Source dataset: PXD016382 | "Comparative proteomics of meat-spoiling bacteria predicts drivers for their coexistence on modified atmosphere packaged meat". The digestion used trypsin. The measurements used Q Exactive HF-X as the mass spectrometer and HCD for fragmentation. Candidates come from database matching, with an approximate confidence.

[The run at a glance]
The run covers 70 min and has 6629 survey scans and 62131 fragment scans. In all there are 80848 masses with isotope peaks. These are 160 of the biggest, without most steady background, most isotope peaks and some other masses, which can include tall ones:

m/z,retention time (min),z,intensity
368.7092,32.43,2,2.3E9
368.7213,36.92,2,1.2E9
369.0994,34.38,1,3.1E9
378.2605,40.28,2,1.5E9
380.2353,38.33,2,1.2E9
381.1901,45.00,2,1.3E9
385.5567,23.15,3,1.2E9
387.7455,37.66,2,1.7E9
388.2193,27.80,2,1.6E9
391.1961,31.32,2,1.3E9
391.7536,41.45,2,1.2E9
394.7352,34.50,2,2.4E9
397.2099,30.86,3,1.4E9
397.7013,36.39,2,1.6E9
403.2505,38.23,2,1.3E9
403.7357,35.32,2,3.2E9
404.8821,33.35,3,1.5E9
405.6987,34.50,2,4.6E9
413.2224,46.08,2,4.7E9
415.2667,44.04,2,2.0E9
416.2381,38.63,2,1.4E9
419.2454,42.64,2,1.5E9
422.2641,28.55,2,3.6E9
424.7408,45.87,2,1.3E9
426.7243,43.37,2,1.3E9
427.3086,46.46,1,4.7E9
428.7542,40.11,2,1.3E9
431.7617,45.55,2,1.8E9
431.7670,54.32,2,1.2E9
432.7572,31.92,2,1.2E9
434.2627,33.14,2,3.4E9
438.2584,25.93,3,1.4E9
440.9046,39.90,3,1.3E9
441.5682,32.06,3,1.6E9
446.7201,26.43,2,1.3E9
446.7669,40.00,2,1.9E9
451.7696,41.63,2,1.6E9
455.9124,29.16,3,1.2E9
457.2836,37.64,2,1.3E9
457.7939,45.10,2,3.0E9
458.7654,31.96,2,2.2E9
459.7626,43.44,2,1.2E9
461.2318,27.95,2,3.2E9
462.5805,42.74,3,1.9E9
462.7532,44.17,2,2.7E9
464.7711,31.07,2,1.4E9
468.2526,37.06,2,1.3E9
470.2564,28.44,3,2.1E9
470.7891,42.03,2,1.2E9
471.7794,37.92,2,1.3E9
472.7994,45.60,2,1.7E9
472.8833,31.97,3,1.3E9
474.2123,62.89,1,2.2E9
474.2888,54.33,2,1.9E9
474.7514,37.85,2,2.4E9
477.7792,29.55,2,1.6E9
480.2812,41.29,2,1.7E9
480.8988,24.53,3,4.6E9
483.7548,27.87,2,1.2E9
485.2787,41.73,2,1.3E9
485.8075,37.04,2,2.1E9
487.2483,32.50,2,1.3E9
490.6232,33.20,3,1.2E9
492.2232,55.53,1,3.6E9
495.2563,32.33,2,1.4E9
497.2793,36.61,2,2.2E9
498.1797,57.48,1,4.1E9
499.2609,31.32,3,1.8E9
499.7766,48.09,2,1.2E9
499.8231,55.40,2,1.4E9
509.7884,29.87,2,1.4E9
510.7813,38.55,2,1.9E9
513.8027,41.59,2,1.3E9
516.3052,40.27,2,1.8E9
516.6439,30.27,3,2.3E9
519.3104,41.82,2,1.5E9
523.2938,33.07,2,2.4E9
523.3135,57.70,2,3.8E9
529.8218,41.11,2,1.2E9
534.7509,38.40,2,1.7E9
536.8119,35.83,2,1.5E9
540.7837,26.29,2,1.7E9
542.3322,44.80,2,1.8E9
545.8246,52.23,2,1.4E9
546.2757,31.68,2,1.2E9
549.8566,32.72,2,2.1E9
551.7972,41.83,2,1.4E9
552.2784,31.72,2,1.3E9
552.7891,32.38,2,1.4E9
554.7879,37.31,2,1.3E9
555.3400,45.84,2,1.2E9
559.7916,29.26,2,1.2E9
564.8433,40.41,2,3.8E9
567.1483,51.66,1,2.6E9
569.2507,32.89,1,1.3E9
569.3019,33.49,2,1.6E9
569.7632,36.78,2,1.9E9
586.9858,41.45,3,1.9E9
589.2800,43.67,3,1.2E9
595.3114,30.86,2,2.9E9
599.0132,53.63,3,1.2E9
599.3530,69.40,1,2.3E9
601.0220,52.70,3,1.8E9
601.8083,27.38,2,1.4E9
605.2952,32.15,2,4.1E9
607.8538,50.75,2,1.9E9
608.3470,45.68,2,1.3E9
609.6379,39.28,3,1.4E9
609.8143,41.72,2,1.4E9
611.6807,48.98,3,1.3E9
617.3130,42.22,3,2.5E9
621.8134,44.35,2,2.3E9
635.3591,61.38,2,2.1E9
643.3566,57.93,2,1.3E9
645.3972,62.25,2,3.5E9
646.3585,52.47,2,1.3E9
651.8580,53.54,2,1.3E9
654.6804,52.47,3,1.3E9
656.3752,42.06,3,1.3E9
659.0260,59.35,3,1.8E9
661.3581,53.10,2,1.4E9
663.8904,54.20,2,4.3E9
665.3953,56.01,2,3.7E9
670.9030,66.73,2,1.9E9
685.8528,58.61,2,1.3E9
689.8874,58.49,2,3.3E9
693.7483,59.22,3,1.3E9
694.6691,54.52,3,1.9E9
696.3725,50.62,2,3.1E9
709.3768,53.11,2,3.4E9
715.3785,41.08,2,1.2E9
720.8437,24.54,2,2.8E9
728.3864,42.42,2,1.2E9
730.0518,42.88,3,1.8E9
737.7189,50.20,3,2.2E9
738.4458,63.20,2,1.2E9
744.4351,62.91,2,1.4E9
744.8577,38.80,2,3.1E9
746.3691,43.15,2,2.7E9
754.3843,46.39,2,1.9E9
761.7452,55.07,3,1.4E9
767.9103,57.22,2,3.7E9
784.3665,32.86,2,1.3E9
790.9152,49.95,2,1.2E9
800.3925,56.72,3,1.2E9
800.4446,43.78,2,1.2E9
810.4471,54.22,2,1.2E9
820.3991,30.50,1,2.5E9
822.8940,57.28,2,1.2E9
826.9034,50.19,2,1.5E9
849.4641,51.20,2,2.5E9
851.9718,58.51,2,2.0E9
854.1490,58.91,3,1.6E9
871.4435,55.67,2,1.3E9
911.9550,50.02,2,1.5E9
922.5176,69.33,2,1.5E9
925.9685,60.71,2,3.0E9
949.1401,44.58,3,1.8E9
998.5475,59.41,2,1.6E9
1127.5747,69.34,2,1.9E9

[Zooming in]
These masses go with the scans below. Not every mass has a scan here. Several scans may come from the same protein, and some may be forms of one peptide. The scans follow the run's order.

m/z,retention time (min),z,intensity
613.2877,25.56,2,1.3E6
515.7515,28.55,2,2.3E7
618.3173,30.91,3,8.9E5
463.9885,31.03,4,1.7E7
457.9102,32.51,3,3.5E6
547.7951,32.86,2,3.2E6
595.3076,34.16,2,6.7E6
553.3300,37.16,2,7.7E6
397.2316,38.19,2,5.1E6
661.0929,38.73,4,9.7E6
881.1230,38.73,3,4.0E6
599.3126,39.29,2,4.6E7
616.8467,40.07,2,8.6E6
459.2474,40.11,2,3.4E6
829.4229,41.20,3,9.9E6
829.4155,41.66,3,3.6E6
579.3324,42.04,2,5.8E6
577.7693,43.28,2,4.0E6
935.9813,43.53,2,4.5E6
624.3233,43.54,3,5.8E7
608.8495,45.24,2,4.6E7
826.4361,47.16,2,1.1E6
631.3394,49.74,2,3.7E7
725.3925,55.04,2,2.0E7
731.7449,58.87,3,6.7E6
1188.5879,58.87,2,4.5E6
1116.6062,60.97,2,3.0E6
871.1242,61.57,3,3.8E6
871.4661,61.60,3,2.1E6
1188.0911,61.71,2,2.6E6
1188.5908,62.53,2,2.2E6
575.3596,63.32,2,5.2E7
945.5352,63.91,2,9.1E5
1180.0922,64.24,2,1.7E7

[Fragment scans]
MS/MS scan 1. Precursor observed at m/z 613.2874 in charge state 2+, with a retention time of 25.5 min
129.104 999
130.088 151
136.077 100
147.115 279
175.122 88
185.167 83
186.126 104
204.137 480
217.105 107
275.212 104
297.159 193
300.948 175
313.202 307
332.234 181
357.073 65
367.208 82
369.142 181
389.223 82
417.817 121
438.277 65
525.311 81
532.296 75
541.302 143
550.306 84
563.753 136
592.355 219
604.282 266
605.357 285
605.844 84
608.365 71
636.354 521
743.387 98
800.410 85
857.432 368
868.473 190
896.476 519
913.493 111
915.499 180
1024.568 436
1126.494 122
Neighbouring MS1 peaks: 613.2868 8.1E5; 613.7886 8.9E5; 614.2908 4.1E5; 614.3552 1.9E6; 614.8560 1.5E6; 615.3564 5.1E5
Annotation: none
Match: unassigned

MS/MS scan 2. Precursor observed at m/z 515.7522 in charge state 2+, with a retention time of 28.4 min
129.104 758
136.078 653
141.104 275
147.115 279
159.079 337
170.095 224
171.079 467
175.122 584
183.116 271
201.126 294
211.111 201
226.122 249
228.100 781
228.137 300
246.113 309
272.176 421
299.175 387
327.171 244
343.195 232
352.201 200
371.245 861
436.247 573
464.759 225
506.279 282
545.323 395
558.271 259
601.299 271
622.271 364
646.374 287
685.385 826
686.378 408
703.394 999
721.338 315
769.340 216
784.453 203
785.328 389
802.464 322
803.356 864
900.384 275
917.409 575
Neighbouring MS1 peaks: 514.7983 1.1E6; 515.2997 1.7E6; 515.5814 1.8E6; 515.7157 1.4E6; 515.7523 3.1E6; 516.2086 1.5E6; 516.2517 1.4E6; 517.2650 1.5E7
Annotation: 175.122 y1, 211.111 b2-NH3, 228.137 b2, 371.245 y3, 601.299 y5, 803.356 y7, 900.384 y8-NH3, 917.409 y8
Match: INSDDDPVR
Probability: 99%
Source protein: Phosphate acyltransferase (plsX, A0AAW9K0L1)

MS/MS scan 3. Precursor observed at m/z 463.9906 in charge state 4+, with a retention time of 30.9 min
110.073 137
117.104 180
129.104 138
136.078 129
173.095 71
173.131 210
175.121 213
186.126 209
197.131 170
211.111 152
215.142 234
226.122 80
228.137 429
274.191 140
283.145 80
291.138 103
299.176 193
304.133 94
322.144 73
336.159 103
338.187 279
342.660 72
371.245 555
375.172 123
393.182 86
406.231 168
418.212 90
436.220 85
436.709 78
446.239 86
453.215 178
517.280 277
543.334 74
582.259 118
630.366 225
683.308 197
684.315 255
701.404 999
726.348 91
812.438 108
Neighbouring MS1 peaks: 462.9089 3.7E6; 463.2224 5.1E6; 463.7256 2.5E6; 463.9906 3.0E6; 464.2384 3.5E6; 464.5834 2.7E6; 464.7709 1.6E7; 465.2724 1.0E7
Annotation: 110.073 imm(H), 175.121 y1, 186.126 y3²⁺, 274.191 y2, 338.187 internal-VHT, 371.245 y3, 393.182 y7-H2O²⁺, 418.212 b11³⁺, 453.215 internal-VHTD, 517.280 b9-NH3²⁺
Match: IVHTDEKINSDDDPVR
Probability: 90%
Source protein: Phosphate acyltransferase (plsX, A0AAW9K0L1)

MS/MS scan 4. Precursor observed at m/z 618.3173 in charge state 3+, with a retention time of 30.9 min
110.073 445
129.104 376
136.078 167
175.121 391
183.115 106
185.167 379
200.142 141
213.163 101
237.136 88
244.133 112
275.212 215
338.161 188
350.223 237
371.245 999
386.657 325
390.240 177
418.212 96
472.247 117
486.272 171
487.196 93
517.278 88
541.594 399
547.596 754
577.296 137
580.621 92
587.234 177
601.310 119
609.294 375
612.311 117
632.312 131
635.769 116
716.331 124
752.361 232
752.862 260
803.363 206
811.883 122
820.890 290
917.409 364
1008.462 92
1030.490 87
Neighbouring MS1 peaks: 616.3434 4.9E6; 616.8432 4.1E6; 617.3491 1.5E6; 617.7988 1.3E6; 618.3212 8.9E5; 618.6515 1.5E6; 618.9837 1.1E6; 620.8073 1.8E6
Against scan 2, the neutral mass is about 822.44 Da heavier. The peaks in common include that scan's y1, y3, y7 and y8.
Annotation: 110.073 imm(H), 175.121 y1, 185.167 a2, 213.163 b2, 237.136 internal-VH, 350.223 b3, 371.245 y3, 486.272 y4, 517.278 b9-NH3²⁺, 547.596 y14³⁺, 580.621 y15³⁺, 612.311 precursor-H2O³⁺, 716.331 y6, 752.361 y13²⁺, 752.862 y13²⁺ iso1, 803.363 y7, 811.883 y14-H2O²⁺, 820.890 y14²⁺, 917.409 y8, 1030.490 y9
Match: IVHTDEKINSDDDPVR
Probability: 99%
Source protein: Phosphate acyltransferase (plsX, A0AAW9K0L1)

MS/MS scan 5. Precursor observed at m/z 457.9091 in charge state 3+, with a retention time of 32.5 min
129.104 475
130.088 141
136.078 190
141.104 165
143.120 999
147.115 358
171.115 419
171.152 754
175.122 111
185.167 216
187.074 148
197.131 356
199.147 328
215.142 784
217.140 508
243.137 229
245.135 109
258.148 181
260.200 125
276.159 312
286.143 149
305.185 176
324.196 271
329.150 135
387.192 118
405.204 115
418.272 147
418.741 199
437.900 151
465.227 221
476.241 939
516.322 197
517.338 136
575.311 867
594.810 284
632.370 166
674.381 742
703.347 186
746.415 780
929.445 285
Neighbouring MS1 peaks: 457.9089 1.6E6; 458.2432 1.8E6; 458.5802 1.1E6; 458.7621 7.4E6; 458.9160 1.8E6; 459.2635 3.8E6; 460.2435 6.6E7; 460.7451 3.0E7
Annotation: 130.088 y1-NH3, 147.115 y1, 171.152 a2, 199.147 b2, 465.227 y9²⁺, 929.445 y9
Match: VVMITGDHEATAK
Probability: 90%
Source protein: Cation-transporting P-type ATPase (RAK27_14715, A0AAW9K805)

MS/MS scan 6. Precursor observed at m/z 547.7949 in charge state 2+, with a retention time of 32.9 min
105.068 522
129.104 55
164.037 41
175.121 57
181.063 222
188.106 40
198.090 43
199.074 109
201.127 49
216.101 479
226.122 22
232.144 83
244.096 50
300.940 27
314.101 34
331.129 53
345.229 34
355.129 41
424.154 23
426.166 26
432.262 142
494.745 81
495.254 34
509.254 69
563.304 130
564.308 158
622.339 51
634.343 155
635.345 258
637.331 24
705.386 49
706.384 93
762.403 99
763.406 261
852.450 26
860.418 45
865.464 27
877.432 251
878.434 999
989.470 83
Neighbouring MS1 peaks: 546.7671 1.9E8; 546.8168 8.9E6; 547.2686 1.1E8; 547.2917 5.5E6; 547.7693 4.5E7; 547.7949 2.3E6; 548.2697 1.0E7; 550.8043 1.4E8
Annotation: none
Match: none found

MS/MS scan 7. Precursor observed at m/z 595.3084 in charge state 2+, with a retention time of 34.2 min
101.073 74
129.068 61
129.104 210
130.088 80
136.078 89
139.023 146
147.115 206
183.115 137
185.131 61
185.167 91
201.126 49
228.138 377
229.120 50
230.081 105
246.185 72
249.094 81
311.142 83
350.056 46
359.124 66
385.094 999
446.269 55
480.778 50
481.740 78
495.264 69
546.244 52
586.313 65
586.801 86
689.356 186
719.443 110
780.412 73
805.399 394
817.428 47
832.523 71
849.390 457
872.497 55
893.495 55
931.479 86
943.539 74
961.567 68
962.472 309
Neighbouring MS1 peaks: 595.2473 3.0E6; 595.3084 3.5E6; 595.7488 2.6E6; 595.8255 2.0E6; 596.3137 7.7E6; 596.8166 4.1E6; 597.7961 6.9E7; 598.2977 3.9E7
Annotation: 101.073 a2, 129.068 b2, 129.104 y1-H2O, 130.088 y1-NH3, 147.115 y1, 228.138 b3, 246.185 y2, 446.269 y4, 481.740 y8²⁺, 689.356 y6, 849.390 y7, 962.472 y8
Match: GAVLC[Carbamidomethyl]NEAEVK
Probability: 99%
Source protein: Cation-transporting P-type ATPase (RAK27_14715, A0AAW9K805)
Likely co-fragmented peptide: NDELTETLKK [z=2] - 230.081 b2, 359.124 b3, 719.443 y6, 832.523 y7, 961.567 y8

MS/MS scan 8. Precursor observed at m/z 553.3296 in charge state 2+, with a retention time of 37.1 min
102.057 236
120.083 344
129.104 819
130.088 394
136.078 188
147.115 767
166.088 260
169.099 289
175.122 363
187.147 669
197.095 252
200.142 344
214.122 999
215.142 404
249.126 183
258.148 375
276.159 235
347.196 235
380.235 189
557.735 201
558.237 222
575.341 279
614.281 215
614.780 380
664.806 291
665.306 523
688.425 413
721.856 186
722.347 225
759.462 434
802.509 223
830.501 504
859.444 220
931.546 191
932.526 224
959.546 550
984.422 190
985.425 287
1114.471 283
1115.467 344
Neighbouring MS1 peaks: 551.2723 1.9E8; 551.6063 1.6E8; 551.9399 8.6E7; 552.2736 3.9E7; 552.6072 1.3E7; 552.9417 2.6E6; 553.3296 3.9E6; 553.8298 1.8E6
Annotation: 102.057 imm(E), 129.104 y1-H2O, 130.088 y1-NH3, 136.078 imm(Y), 147.115 y1, 258.148 y2-H2O, 276.159 y2, 347.196 y3, 380.235 b7²⁺, 575.341 b5, 688.425 b6, 759.462 b7, 802.509 a8, 830.501 b8, 931.546 y9-H2O, 932.526 y9-NH3, 959.546 b9
Match: RAYALLAAEK
Probability: 99%
Source protein: Phosphate acyltransferase (plsX, A0AAW9K0L1)

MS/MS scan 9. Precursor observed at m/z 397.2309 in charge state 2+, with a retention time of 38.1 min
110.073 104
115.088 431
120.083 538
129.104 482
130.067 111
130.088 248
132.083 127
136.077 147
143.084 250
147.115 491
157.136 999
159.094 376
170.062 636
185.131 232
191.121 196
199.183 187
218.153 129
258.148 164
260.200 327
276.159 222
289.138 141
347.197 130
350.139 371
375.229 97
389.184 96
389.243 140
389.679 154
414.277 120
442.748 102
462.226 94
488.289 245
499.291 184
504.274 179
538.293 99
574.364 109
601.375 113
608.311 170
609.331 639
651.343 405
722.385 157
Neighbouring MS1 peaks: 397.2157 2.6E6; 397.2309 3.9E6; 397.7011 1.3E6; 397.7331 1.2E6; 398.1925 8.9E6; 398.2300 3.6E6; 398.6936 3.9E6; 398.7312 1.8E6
Annotation: 129.104 y1-H2O, 130.088 y1-NH3, 136.077 imm(Y), 147.115 y1, 157.136 a2, 185.131 b2, 260.200 y2, 350.139 internal-AYD, 375.229 y3, 538.293 y4, 609.331 y5
Match: AIAYDLK
Probability: 90%
Source protein: Cation-transporting P-type ATPase (RAK27_14715, A0AAW9K805)

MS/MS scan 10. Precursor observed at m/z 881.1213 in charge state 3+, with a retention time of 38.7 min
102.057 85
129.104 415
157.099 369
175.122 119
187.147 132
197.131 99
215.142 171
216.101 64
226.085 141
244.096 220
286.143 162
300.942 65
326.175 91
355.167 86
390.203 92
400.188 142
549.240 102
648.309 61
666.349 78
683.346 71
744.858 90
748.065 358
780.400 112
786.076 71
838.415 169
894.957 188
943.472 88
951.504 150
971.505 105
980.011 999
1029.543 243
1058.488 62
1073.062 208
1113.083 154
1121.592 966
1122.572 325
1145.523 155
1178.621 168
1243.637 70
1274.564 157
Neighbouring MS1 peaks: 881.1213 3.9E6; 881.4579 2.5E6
Annotation: 102.057 imm(E), 129.104 a2, 157.099 b2, 175.122 y1, 216.101 internal-EN-CO, 226.085 internal-EN-H2O, 244.096 internal-EN, 286.143 b3, 400.188 b4, 683.346 b7, 786.076 y22³⁺, 838.415 y15²⁺, 894.957 y16²⁺, 951.504 y17²⁺, 971.505 y18-NH3²⁺, 980.011 y18²⁺, 1029.543 y19²⁺, 1073.062 y20²⁺, 1113.083 y21-NH3²⁺, 1121.592 y21²⁺, 1178.621 y22²⁺
Match: GVENPSVGLLNNGTEENKGNDVTKR
Probability: 90%
Source protein: Phosphate acyltransferase (plsX, A0AAW9K0L1)

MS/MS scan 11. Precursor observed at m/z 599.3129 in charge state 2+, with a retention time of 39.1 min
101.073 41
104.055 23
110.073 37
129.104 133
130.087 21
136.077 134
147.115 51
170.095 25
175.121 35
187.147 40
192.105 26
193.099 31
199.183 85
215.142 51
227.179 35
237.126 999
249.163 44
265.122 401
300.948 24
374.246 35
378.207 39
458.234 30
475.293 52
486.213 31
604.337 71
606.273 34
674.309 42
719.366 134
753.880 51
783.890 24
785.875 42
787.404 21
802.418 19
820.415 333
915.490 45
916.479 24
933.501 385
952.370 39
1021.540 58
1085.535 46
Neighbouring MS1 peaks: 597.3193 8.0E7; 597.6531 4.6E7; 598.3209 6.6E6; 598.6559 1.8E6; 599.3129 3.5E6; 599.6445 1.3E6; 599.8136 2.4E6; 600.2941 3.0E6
Annotation: 129.104 y1-H2O, 130.087 y1-NH3, 136.077 imm(Y), 147.115 y1, 187.147 internal-LT-CO, 215.142 internal-LT, 237.126 a2, 265.122 b2, 374.246 y3, 378.207 b3, 475.293 y4, 604.337 y5, 719.366 y6, 820.415 y7, 915.490 y8-H2O, 916.479 y8-NH3, 933.501 y8
Match: TYLTDETNIK
Probability: 99%
Source protein: Phosphate acyltransferase (plsX, A0AAW9K0L1)

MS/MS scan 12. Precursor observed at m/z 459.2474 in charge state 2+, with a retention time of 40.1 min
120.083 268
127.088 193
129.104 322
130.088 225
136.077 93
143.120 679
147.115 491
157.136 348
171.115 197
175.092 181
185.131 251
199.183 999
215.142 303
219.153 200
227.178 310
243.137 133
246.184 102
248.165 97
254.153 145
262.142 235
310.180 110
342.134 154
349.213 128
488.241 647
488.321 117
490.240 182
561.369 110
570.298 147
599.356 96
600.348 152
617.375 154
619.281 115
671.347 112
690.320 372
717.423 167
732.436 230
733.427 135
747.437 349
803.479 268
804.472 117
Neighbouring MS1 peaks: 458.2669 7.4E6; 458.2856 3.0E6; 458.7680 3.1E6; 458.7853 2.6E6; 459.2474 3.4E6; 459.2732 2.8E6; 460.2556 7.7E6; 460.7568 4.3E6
Annotation: 120.083 imm(F), 130.088 y1-NH3, 136.077 imm(Y), 147.115 y1, 219.153 a2, 310.180 y2, 570.298 y4, 671.347 y5
Match: VFTPYYK
Probability: 98%
Source protein: Deoxyribodipyrimidine photo-lyase (RAK27_11530, A0AAW9JUL3)

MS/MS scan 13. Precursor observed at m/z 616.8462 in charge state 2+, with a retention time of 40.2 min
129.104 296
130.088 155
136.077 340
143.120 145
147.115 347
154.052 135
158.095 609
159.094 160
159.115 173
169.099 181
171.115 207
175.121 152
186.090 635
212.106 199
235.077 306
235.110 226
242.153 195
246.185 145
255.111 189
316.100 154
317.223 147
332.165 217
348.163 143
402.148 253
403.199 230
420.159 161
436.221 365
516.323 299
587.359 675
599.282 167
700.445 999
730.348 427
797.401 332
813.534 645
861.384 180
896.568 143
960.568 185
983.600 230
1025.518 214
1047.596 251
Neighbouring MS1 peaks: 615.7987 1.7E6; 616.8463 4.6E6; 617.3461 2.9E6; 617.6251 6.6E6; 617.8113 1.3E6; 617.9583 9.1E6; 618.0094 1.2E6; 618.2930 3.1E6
Annotation: 129.104 y1-H2O, 130.088 y1-NH3, 143.120 internal-AV-CO, 147.115 y1, 158.095 a2, 171.115 internal-AV, 186.090 b2, 235.077 internal-SM[Oxidation], 246.185 y2, 255.111 b3-H2O, 317.223 y3, 348.163 internal-SM[Oxidation]I, 402.148 b4-H2O, 420.159 b4, 516.323 y5, 587.359 y6, 700.445 y7, 813.534 y8, 896.568 y9-CH4SO, 960.568 y9, 983.600 y10-CH4SO, 1047.596 y10
Match: NASM[Oxidation]ILAAQAVK
Probability: 99%
Source protein: Phosphate acyltransferase (plsX, A0AAW9K0L1)

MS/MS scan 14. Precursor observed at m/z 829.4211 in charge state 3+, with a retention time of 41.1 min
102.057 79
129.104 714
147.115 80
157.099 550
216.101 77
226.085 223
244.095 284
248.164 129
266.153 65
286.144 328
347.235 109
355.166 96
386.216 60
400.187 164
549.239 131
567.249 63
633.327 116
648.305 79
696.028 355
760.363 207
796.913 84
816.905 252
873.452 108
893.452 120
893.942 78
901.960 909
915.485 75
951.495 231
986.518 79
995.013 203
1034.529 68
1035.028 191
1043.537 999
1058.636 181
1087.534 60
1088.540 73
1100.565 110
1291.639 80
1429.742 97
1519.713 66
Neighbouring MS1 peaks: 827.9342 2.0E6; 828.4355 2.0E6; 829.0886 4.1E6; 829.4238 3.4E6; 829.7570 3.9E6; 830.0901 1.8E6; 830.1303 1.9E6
Annotation: 102.057 imm(E), 129.104 a2, 147.115 y1, 157.099 b2, 216.101 internal-EN-CO, 226.085 internal-EN-H2O, 244.095 internal-EN, 248.164 y2, 286.144 b3, 347.235 y3, 400.187 b4, 567.249 b6-NH3, 633.327 y6, 760.363 y14²⁺, 816.905 y15²⁺, 873.452 y16²⁺, 893.452 y17-NH3²⁺, 901.960 y17²⁺, 951.495 y18²⁺, 995.013 y19²⁺, 1034.529 y20-H2O²⁺, 1035.028 y20-NH3²⁺, 1043.537 y20²⁺, 1100.565 y21²⁺, 1291.639 y12, 1519.713 y14
Match: GVENPSVGLLNNGTEENKGNDVTK via the M+1 peak
Probability: 99%
Source protein: Phosphate acyltransferase (plsX, A0AAW9K0L1)

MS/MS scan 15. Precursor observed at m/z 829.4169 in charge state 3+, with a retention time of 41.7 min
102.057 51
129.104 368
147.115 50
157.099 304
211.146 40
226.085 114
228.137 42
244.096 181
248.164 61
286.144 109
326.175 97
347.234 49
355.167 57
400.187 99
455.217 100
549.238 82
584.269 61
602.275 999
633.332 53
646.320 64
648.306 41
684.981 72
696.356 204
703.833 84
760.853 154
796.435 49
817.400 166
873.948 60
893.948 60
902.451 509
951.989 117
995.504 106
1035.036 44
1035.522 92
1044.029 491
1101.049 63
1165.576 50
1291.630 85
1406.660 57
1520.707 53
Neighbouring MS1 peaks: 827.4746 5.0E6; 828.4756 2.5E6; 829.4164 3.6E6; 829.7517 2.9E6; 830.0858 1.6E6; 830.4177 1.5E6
Against scan 10, this peptide measures about 155.11 Da lighter. Shared peaks include that scan's b2, b3 and b4. Moved by the same mass, divided by the ion's charge: that scan's y15²⁺ to 760.853 (y14²⁺ here), y16²⁺ to 817.400 (y15²⁺ here), y17²⁺ to 873.948 (y16²⁺ here), y18²⁺ to 902.451 (y17²⁺ here), y19²⁺ to 951.989 (y18²⁺ here).
Annotation: 102.057 imm(E), 129.104 a2, 147.115 y1, 157.099 b2, 226.085 internal-EN-H2O, 228.137 internal-LN, 244.096 internal-EN, 248.164 y2, 286.144 b3, 347.234 y3, 400.187 b4, 633.332 y6, 646.320 y12²⁺, 703.833 y13²⁺, 760.853 y14²⁺, 817.400 y15²⁺, 873.948 y16²⁺, 902.451 y17²⁺, 951.989 y18²⁺, 995.504 y19²⁺, 1035.522 y20-NH3²⁺, 1044.029 y20²⁺, 1101.049 y21²⁺, 1165.576 y22²⁺, 1291.630 y12, 1406.660 y13, 1520.707 y14
Match: GVENPSVGLLNN[Deamidated]GTEENKGNDVTK
Probability: 98%
Source protein: Phosphate acyltransferase (plsX, A0AAW9K0L1)

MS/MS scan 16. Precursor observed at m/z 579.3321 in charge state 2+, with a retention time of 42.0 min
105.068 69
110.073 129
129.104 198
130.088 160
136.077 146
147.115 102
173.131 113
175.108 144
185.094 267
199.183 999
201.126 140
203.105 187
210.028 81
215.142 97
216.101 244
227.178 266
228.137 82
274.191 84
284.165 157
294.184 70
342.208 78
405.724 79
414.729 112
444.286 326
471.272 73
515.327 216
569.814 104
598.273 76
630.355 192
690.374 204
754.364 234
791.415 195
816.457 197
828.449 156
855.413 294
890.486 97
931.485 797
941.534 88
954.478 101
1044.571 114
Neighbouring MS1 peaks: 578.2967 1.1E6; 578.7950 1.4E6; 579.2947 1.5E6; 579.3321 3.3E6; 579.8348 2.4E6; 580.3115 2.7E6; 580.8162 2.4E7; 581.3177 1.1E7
Annotation: 129.104 y1-H2O, 130.088 y1-NH3, 147.115 y1, 173.131 internal-SI-CO, 185.094 internal-PS, 199.183 a2, 201.126 internal-SI, 227.178 b2, 342.208 b3, 444.286 y4, 515.327 y5, 630.355 y6, 816.457 y8, 931.485 y9, 1044.571 y10
Match: IIDSVDAPSIK
Probability: 99%
Source protein: Cation-transporting P-type ATPase (RAK27_14715, A0AAW9K805)

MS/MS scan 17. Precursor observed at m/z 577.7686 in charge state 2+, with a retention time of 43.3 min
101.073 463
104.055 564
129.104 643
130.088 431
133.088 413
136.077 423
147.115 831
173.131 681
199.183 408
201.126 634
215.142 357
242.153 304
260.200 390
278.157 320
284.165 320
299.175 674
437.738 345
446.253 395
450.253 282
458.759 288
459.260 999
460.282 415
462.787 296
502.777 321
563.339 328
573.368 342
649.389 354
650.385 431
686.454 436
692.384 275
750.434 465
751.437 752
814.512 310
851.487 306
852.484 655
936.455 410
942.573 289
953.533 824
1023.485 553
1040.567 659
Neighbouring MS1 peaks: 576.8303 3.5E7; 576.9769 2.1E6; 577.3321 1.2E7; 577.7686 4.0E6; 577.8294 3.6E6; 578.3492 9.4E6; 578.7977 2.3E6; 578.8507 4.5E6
Annotation: 101.073 imm(Q), 104.055 imm(M), 450.253 y3, 563.339 y4, 692.384 y5, 936.455 y7, 1023.485 y8
Match: MSDEELFQR
Probability: 90%
Source protein: Cation-transporting P-type ATPase (RAK27_14715, A0AAW9K805)
Likely co-fragmented peptide: VNQQLLAIEK [z=2] - 147.115 y1, 460.282 y4, 573.368 y5, 686.454 y6, 814.512 y7, 942.573 y8

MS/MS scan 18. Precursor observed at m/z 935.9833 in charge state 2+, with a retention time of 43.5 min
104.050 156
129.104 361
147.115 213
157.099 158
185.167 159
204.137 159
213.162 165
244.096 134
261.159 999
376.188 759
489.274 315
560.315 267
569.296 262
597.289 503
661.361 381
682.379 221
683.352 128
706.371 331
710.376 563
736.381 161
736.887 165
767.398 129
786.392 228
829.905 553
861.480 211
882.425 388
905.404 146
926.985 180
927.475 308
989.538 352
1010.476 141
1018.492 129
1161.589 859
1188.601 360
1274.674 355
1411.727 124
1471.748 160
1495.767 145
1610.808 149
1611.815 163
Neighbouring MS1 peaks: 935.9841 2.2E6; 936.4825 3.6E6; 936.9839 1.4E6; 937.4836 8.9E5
Relative to scan 15, the neutral mass is about 615.28 Da lighter. Recurring here: scan 15's b2 and y1. Shifted by that mass, divided by the ion's charge: that scan's y20²⁺ to 736.381 (y14²⁺ here).
Annotation: 129.104 a2, 147.115 y1, 157.099 b2, 261.159 y2, 736.381 y14²⁺, 736.887 y14²⁺ iso1, 905.404 y8, 1018.492 y9, 1188.601 y11, 1471.748 y14
Match: GVENPSVGLLNNGTEENK
Probability: 90%
Source protein: Phosphate acyltransferase (plsX, A0AAW9K0L1)

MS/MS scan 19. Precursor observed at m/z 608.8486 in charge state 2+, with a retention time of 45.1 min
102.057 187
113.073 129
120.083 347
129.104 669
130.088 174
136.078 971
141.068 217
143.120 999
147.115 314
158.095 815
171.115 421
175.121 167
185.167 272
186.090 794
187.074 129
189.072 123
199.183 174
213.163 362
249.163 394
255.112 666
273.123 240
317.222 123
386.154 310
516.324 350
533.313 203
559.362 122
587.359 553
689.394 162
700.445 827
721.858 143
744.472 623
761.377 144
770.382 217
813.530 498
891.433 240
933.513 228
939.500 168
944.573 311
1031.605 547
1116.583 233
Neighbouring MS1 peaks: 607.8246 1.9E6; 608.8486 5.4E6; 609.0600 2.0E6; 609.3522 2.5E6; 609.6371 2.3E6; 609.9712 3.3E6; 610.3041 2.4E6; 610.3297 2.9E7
Against scan 13, the neutral mass is about 16.00 Da lighter. Recurring here: scan 13's b2, y1, y3, y5, y6, y7 and y8. Moved by the same mass: that scan's y9 to 944.573, y10 to 1031.605.
Annotation: 129.104 y1-H2O, 130.088 y1-NH3, 143.120 internal-AV-CO, 147.115 y1, 158.095 a2, 171.115 internal-AV, 186.090 b2, 255.112 b3-H2O, 273.123 b3, 317.222 y3, 386.154 b4-H2O, 516.324 y5, 587.359 y6, 700.445 y7, 813.530 y8, 944.573 y9, 1031.605 y10
Match: NASMILAAQAVK
Probability: 99%
Source protein: Phosphate acyltransferase (plsX, A0AAW9K0L1)

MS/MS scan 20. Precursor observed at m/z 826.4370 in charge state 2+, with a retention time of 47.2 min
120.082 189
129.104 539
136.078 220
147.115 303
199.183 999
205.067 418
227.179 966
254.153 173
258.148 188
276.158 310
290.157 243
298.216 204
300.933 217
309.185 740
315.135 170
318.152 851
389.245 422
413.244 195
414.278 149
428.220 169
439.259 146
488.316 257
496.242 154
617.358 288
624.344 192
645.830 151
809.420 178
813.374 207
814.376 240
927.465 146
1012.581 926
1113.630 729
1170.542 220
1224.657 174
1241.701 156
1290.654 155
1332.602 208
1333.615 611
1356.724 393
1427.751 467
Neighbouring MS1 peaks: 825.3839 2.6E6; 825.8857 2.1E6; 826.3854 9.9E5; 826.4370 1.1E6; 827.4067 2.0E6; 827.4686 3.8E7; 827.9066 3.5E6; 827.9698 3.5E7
Annotation: 120.082 imm(F), 147.115 y1, 1290.654 b12
Match: FTLQNGNLVDTSDVK via the M+1 peak
Probability: 35%
Runners-up: KTIDEIDYDLLASR (20%); something else (45%)
More than one sequence is compatible with the scan.
Source protein: Cation-transporting P-type ATPase (RAK27_14715, A0AAW9K805), if the peptide is right

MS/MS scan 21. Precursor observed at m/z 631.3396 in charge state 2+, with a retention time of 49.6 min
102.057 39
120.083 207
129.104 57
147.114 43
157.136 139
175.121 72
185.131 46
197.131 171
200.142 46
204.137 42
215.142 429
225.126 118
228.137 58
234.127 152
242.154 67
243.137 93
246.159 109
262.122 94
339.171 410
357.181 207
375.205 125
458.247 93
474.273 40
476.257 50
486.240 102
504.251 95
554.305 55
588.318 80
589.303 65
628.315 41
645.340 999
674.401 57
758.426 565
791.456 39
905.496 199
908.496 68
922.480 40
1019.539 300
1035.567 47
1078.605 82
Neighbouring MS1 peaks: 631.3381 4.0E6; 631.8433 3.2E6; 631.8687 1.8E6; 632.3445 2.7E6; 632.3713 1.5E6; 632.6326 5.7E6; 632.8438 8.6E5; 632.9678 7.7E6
Annotation: 102.057 a1, 120.083 imm(F), 175.121 y1, 200.142 internal-IN-CO, 215.142 a2, 225.126 b2-H2O, 228.137 internal-IN, 234.127 internal-NF-CO, 243.137 b2, 246.159 y2, 262.122 internal-NF, 339.171 b3-H2O, 357.181 b3, 375.205 y3, 474.273 y4, 476.257 a4, 486.240 b4-H2O, 504.251 b4, 588.318 y5, 628.315 y6-NH3, 645.340 y6, 758.426 y7, 905.496 y8, 1019.539 y9
Match: EINFIGNVEAR
Probability: 99%
Source protein: Phosphate acyltransferase (plsX, A0AAW9K0L1)

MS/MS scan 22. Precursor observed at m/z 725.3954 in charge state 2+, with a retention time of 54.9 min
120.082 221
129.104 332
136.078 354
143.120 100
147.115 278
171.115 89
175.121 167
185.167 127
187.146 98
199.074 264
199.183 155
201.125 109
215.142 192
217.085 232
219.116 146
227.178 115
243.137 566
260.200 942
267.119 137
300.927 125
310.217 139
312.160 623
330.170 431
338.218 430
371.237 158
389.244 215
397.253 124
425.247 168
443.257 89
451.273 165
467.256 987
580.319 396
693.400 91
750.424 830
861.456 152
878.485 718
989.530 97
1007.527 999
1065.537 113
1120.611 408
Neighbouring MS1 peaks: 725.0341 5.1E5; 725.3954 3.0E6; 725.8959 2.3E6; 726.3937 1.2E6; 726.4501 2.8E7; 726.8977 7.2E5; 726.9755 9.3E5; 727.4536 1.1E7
Annotation: 136.078 imm(Y), 143.120 internal-GI-CO, 171.115 internal-GI, 175.121 y1, 199.074 b2-H2O, 199.183 internal-LL-CO, 201.125 internal-SL, 215.142 internal-LE-CO, 217.085 b2, 227.178 internal-LL, 243.137 internal-LE, 312.160 b3-H2O, 330.170 b3, 425.247 b4-H2O, 443.257 b4, 451.273 y3, 580.319 y4, 693.400 y5, 750.424 y6, 861.456 y7-NH3, 878.485 y7, 1007.527 y8, 1120.611 y9
Match: ESLLEQGIEIYR
Probability: 99%
Source protein: Cation-transporting P-type ATPase (RAK27_14715, A0AAW9K805)

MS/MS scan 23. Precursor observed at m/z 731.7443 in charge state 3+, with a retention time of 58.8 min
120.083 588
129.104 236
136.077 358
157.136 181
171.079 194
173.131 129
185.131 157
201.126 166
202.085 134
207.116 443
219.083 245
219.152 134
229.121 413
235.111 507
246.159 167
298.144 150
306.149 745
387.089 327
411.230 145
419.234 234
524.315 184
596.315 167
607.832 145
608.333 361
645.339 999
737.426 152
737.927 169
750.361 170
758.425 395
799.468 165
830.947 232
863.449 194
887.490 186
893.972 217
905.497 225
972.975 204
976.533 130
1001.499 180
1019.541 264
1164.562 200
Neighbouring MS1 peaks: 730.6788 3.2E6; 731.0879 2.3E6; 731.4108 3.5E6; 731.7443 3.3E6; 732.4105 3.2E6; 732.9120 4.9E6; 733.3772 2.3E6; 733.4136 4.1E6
Annotation: 120.083 imm(F), 136.077 imm(Y), 157.136 internal-AL-CO, 185.131 internal-AL, 201.126 internal-VE-CO, 207.116 a2, 229.121 internal-VE, 235.111 b2, 246.159 y2, 306.149 b3, 419.234 b4, 645.339 y6, 758.425 y7, 830.947 y15²⁺, 887.490 y16²⁺, 905.497 y8, 1019.541 y9
Match: AYALLAAEKEINFIGNVEAR via the M+1 peak
Probability: 90%
Source protein: Phosphate acyltransferase (plsX, A0AAW9K0L1)

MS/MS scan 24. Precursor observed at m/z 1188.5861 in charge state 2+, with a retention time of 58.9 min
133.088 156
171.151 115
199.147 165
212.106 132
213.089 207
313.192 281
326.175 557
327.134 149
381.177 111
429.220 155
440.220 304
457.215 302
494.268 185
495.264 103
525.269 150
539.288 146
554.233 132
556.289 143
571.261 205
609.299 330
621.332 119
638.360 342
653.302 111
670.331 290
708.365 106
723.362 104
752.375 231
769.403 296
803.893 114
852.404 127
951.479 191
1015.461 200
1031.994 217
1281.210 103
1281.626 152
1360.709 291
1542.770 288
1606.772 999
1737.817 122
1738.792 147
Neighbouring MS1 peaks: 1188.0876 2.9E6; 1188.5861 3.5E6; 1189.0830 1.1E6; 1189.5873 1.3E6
Annotation: 171.151 a2, 199.147 b2, 212.106 internal-NP, 213.089 internal-PD, 313.192 b3, 326.175 internal-PDL, 327.134 internal-NPD, 381.177 y3, 440.220 internal-NPDL, 457.215 internal-PDLM, 494.268 y4, 525.269 b5, 609.299 y5, 621.332 b6-NH3, 638.360 b6, 708.365 y6, 752.375 b7-NH3, 769.403 b7, 803.893 y14²⁺, 1031.994 y18²⁺, 1281.626 y11, 1542.770 y14-CH4SO, 1606.772 y14, 1737.817 y15
Match: VVNPDLMPDLSDEELVDLM[Oxidation]SK via the M+1 peak
Probability: 90%
Source protein: Pyruvate dehydrogenase E1 component subunit alpha (pdhA, A0AAW9K911)

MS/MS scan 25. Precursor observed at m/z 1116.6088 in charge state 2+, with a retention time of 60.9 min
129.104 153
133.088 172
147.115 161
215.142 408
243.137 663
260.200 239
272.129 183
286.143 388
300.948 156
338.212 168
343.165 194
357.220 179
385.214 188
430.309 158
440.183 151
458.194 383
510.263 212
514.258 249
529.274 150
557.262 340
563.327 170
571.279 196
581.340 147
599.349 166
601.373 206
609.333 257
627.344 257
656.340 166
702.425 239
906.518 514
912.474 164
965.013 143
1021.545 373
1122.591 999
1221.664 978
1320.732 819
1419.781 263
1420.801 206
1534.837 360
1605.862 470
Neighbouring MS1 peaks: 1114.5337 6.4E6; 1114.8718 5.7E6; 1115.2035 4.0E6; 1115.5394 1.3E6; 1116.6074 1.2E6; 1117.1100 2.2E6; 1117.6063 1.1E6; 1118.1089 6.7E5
Annotation: 129.104 y1-H2O, 147.115 y1, 215.142 a2, 243.137 b2, 260.200 y2, 272.129 internal-N[Deamidated]GV, 286.143 internal-LN[Deamidated]G, 338.212 b3-H2O, 343.165 internal-N[Deamidated]GVA, 385.214 internal-LN[Deamidated]GV, 430.309 y4, 510.263 b5-H2O, 599.349 a6, 601.373 y6, 609.333 b6-H2O, 627.344 b6, 702.425 y7, 906.518 y9, 912.474 b9, 1021.545 y10, 1122.591 y11, 1221.664 y12, 1320.732 y13, 1534.837 y15, 1605.862 y16
Match: ELLN[Deamidated]GVADVVVTDGFTGNAVLK
Probability: 98%
Source protein: Phosphate acyltransferase (plsX, A0AAW9K0L1)

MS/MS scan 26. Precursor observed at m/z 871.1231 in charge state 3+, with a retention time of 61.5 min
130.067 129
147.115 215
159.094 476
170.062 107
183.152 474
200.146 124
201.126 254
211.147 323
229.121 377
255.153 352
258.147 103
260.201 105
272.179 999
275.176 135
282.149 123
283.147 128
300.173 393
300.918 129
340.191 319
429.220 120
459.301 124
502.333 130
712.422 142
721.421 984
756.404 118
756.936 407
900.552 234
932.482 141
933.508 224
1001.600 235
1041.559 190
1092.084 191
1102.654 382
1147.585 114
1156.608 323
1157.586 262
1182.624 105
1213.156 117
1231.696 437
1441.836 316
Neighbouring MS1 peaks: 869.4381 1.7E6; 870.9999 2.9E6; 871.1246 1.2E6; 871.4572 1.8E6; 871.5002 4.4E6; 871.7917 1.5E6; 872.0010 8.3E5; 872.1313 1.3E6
Annotation: 147.115 y1, 159.094 imm(W), 258.147 y2-NH3, 272.179 a2, 275.176 y2, 300.173 b2, 429.220 b3, 459.301 y4, 756.404 y14²⁺, 932.482 y9, 933.508 y17²⁺, 1041.559 y19²⁺, 1092.084 y20²⁺, 1147.585 y21-H2O²⁺, 1156.608 y21²⁺, 1182.624 y11, 1213.156 y22²⁺
Match: WLETSELQIIESHLTGEADAIQK
Probability: 90%
Source protein: Cation-transporting P-type ATPase (RAK27_14715, A0AAW9K805)

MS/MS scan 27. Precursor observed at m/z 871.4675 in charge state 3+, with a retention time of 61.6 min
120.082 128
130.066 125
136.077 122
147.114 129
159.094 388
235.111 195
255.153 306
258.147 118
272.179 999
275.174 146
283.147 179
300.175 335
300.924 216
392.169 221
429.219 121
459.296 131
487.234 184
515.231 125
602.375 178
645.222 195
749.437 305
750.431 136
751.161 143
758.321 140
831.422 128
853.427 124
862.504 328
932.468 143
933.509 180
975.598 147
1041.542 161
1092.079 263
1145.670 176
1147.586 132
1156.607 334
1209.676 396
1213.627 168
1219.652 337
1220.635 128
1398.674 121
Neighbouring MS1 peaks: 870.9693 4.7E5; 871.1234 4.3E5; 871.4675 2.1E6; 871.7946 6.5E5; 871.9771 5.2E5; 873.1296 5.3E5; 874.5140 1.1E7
Annotation: 147.114 y1, 159.094 imm(W), 258.147 y2-NH3, 272.179 a2, 275.174 y2, 300.175 b2, 429.219 b3, 459.296 y4, 831.422 y8, 932.468 y9, 933.509 y17²⁺, 1041.542 y19²⁺, 1092.079 y20²⁺, 1147.586 y21-H2O²⁺, 1156.607 y21²⁺, 1213.627 b10, 1398.674 y13
Match: WLETSELQIIESHLTGEADAIQK via the M+1 peak
Probability: 90%
Source protein: Cation-transporting P-type ATPase (RAK27_14715, A0AAW9K805)

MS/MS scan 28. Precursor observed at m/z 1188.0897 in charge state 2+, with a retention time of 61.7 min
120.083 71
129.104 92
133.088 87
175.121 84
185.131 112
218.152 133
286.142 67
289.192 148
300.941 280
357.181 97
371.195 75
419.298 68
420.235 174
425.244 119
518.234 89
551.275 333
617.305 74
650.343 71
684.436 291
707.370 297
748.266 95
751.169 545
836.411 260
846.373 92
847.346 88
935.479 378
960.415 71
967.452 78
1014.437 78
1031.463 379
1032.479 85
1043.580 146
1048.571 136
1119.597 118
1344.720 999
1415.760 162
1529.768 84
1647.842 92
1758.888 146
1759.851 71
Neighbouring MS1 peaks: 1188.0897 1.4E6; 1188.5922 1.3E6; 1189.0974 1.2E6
Annotation: 129.104 y1-H2O, 185.131 b2, 218.152 y2, 286.142 internal-AVD, 289.192 y3, 357.181 internal-AVDA, 420.235 y4, 551.275 y5, 617.305 b6, 650.343 y6, 707.370 y7, 836.411 y8, 846.373 b9, 935.479 y9, 960.415 b10, 1014.437 b11-NH3, 1031.463 b11, 1048.571 y10, 1119.597 y11, 1344.720 y13, 1415.760 y14, 1758.888 y18
Match: IAVDAM[Oxidation]GGDNAPQAIVEGVMMAAK
Probability: 99%
Source protein: Phosphate acyltransferase (plsX, A0AAW9K0L1)

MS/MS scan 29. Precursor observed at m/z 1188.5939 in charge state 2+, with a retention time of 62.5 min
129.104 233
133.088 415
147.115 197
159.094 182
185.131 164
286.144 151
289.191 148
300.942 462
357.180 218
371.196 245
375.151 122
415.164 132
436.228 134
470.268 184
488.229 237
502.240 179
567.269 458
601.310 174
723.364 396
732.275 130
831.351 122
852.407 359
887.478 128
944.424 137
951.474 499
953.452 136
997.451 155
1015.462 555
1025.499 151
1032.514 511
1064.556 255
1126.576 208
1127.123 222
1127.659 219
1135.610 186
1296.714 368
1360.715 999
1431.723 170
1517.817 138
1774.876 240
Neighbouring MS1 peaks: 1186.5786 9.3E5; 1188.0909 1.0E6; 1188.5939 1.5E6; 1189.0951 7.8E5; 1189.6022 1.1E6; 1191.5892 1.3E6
Annotation: 129.104 y1-H2O, 147.115 y1, 185.131 b2, 286.144 internal-AVD, 289.191 y3, 357.180 internal-AVDA, 436.228 y4, 470.268 b5, 567.269 y5, 601.310 b6, 723.364 y7, 852.407 y8, 887.478 y9-CH4SO, 944.424 b10, 951.474 y9, 953.452 y19²⁺, 997.451 b11-H2O, 1015.462 b11, 1064.556 y10, 1135.610 y11, 1296.714 y13-CH4SO, 1360.715 y13, 1774.876 y18
Match: IAVDAMGGDNAPQAIVEGVMM[Oxidation]AAK via the M+1 peak
Probability: 98%
Source protein: Phosphate acyltransferase (plsX, A0AAW9K0L1)

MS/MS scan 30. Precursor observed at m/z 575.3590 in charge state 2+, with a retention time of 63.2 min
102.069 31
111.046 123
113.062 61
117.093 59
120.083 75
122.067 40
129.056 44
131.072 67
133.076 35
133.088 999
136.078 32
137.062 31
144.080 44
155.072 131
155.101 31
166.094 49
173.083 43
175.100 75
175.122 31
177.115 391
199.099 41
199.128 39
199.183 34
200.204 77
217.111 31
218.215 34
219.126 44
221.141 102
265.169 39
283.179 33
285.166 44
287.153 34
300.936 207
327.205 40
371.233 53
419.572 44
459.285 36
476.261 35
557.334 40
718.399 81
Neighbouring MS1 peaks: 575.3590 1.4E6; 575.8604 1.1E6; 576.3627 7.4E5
Annotation: none
Match: no peptide assigned

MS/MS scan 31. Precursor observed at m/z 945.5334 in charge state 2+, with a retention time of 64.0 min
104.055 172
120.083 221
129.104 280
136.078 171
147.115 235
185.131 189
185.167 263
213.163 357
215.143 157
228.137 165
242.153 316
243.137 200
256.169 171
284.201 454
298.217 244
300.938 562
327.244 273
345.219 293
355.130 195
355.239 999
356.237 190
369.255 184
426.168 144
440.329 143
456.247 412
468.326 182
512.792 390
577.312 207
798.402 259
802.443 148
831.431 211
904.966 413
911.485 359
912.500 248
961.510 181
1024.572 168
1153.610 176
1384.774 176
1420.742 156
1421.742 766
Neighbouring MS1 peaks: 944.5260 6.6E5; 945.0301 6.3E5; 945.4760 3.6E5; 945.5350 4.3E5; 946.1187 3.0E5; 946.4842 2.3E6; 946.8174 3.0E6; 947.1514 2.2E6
Annotation: none
Match: no confident match

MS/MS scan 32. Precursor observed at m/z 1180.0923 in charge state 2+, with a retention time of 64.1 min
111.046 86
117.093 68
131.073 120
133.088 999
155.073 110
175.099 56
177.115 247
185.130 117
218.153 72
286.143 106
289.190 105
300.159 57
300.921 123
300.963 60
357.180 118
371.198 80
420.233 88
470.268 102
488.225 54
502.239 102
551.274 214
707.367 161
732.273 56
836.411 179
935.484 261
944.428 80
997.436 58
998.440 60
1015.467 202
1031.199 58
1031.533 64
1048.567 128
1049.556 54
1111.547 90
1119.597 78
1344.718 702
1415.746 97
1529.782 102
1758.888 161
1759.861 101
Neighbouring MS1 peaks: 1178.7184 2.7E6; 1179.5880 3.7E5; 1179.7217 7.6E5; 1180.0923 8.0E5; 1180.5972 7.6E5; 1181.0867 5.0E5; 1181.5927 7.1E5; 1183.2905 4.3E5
Against scan 28, this peptide measures about 15.99 Da lighter. Recurring here: scan 28's y7, y8, y9, y10, y11, y13, y14 and y18. Moved by the same mass: that scan's b10 to 944.428, b11 to 1015.467.
Annotation: 185.130 b2, 218.153 y2, 286.143 internal-AVD, 289.190 y3, 357.180 internal-AVDA, 420.233 y4, 470.268 b5, 551.274 y5, 707.367 y7, 836.411 y8, 935.484 y9, 944.428 b10, 998.440 b11-NH3, 1015.467 b11, 1031.533 y10-NH3, 1048.567 y10, 1119.597 y11, 1344.718 y13, 1415.746 y14, 1758.888 y18
Match: IAVDAMGGDNAPQAIVEGVMMAAK
Probability: 99%
Source protein: Phosphate acyltransferase (plsX, A0AAW9K0L1)

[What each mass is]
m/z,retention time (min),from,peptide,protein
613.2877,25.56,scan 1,no label,-
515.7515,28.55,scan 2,INSDDDPVR,plsX
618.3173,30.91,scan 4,IVHTDEKINSDDDPVR,plsX
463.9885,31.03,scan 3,IVHTDEKINSDDDPVR,plsX
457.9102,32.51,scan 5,VVMITGDHEATAK,Cation-transporting P-type ATPase (A0AAW9K805)
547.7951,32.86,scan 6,no label,-
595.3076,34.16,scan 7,GAVLC[Carbamidomethyl]NEAEVK,Cation-transporting P-type ATPase (A0AAW9K805)
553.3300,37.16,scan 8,RAYALLAAEK,plsX
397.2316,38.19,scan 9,AIAYDLK,Cation-transporting P-type ATPase (A0AAW9K805)
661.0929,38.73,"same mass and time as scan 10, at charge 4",GVENPSVGLLNNGTEENKGNDVTKR,plsX
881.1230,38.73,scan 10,GVENPSVGLLNNGTEENKGNDVTKR,plsX
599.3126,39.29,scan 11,TYLTDETNIK,plsX
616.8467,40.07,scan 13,NASM[Oxidation]ILAAQAVK,plsX
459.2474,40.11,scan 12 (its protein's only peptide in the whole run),VFTPYYK,Deoxyribodipyrimidine photo-lyase (A0AAW9JUL3) (rests on one peptide)
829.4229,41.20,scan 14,GVENPSVGLLNNGTEENKGNDVTK via the M+1 peak,plsX
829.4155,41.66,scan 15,GVENPSVGLLNN[Deamidated]GTEENKGNDVTK,plsX
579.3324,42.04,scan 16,IIDSVDAPSIK,Cation-transporting P-type ATPase (A0AAW9K805)
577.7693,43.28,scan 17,MSDEELFQR,Cation-transporting P-type ATPase (A0AAW9K805)
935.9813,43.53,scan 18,GVENPSVGLLNNGTEENK,plsX
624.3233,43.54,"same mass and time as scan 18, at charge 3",GVENPSVGLLNNGTEENK,plsX
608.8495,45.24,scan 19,NASMILAAQAVK,plsX
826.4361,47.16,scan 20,FTLQNGNLVDTSDVK via the M+1 peak (only a guess),"Cation-transporting P-type ATPase (A0AAW9K805), if the peptide is right"
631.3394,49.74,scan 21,EINFIGNVEAR,plsX
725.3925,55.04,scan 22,ESLLEQGIEIYR,Cation-transporting P-type ATPase (A0AAW9K805)
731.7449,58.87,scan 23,AYALLAAEKEINFIGNVEAR via the M+1 peak,plsX
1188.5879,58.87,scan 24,VVNPDLMPDLSDEELVDLM[Oxidation]SK via the M+1 peak,pdhA
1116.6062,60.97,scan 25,ELLN[Deamidated]GVADVVVTDGFTGNAVLK,plsX
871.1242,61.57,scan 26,WLETSELQIIESHLTGEADAIQK,Cation-transporting P-type ATPase (A0AAW9K805)
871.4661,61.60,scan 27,WLETSELQIIESHLTGEADAIQK via the M+1 peak,Cation-transporting P-type ATPase (A0AAW9K805)
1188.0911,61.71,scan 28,IAVDAM[Oxidation]GGDNAPQAIVEGVMMAAK,plsX
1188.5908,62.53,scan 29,IAVDAMGGDNAPQAIVEGVMM[Oxidation]AAK via the M+1 peak,plsX
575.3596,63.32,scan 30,no label,-
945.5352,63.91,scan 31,no label,-
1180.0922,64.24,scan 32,IAVDAMGGDNAPQAIVEGVMMAAK,plsX

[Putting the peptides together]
- Scans 2, 3, 4, 8, 10, 11, 13, 14, 15, 18, 19, 21, 23, 25, 28, 29 and 32: 12 peptides of Phosphate acyltransferase (plsX, A0AAW9K0L1). These scans cover residues 3-26, 44-69, 76-87 and 168-234 of its 346 residues.
- Scans 5, 7, 9, 16, 17, 22, 26 and 27: 7 peptides of Cation-transporting P-type ATPase (RAK27_14715, A0AAW9K805). These scans cover residues 167-189, 400-410, 439-450, 574-604 and 611-619 of its 921 residues. Scan 20 may belong here too.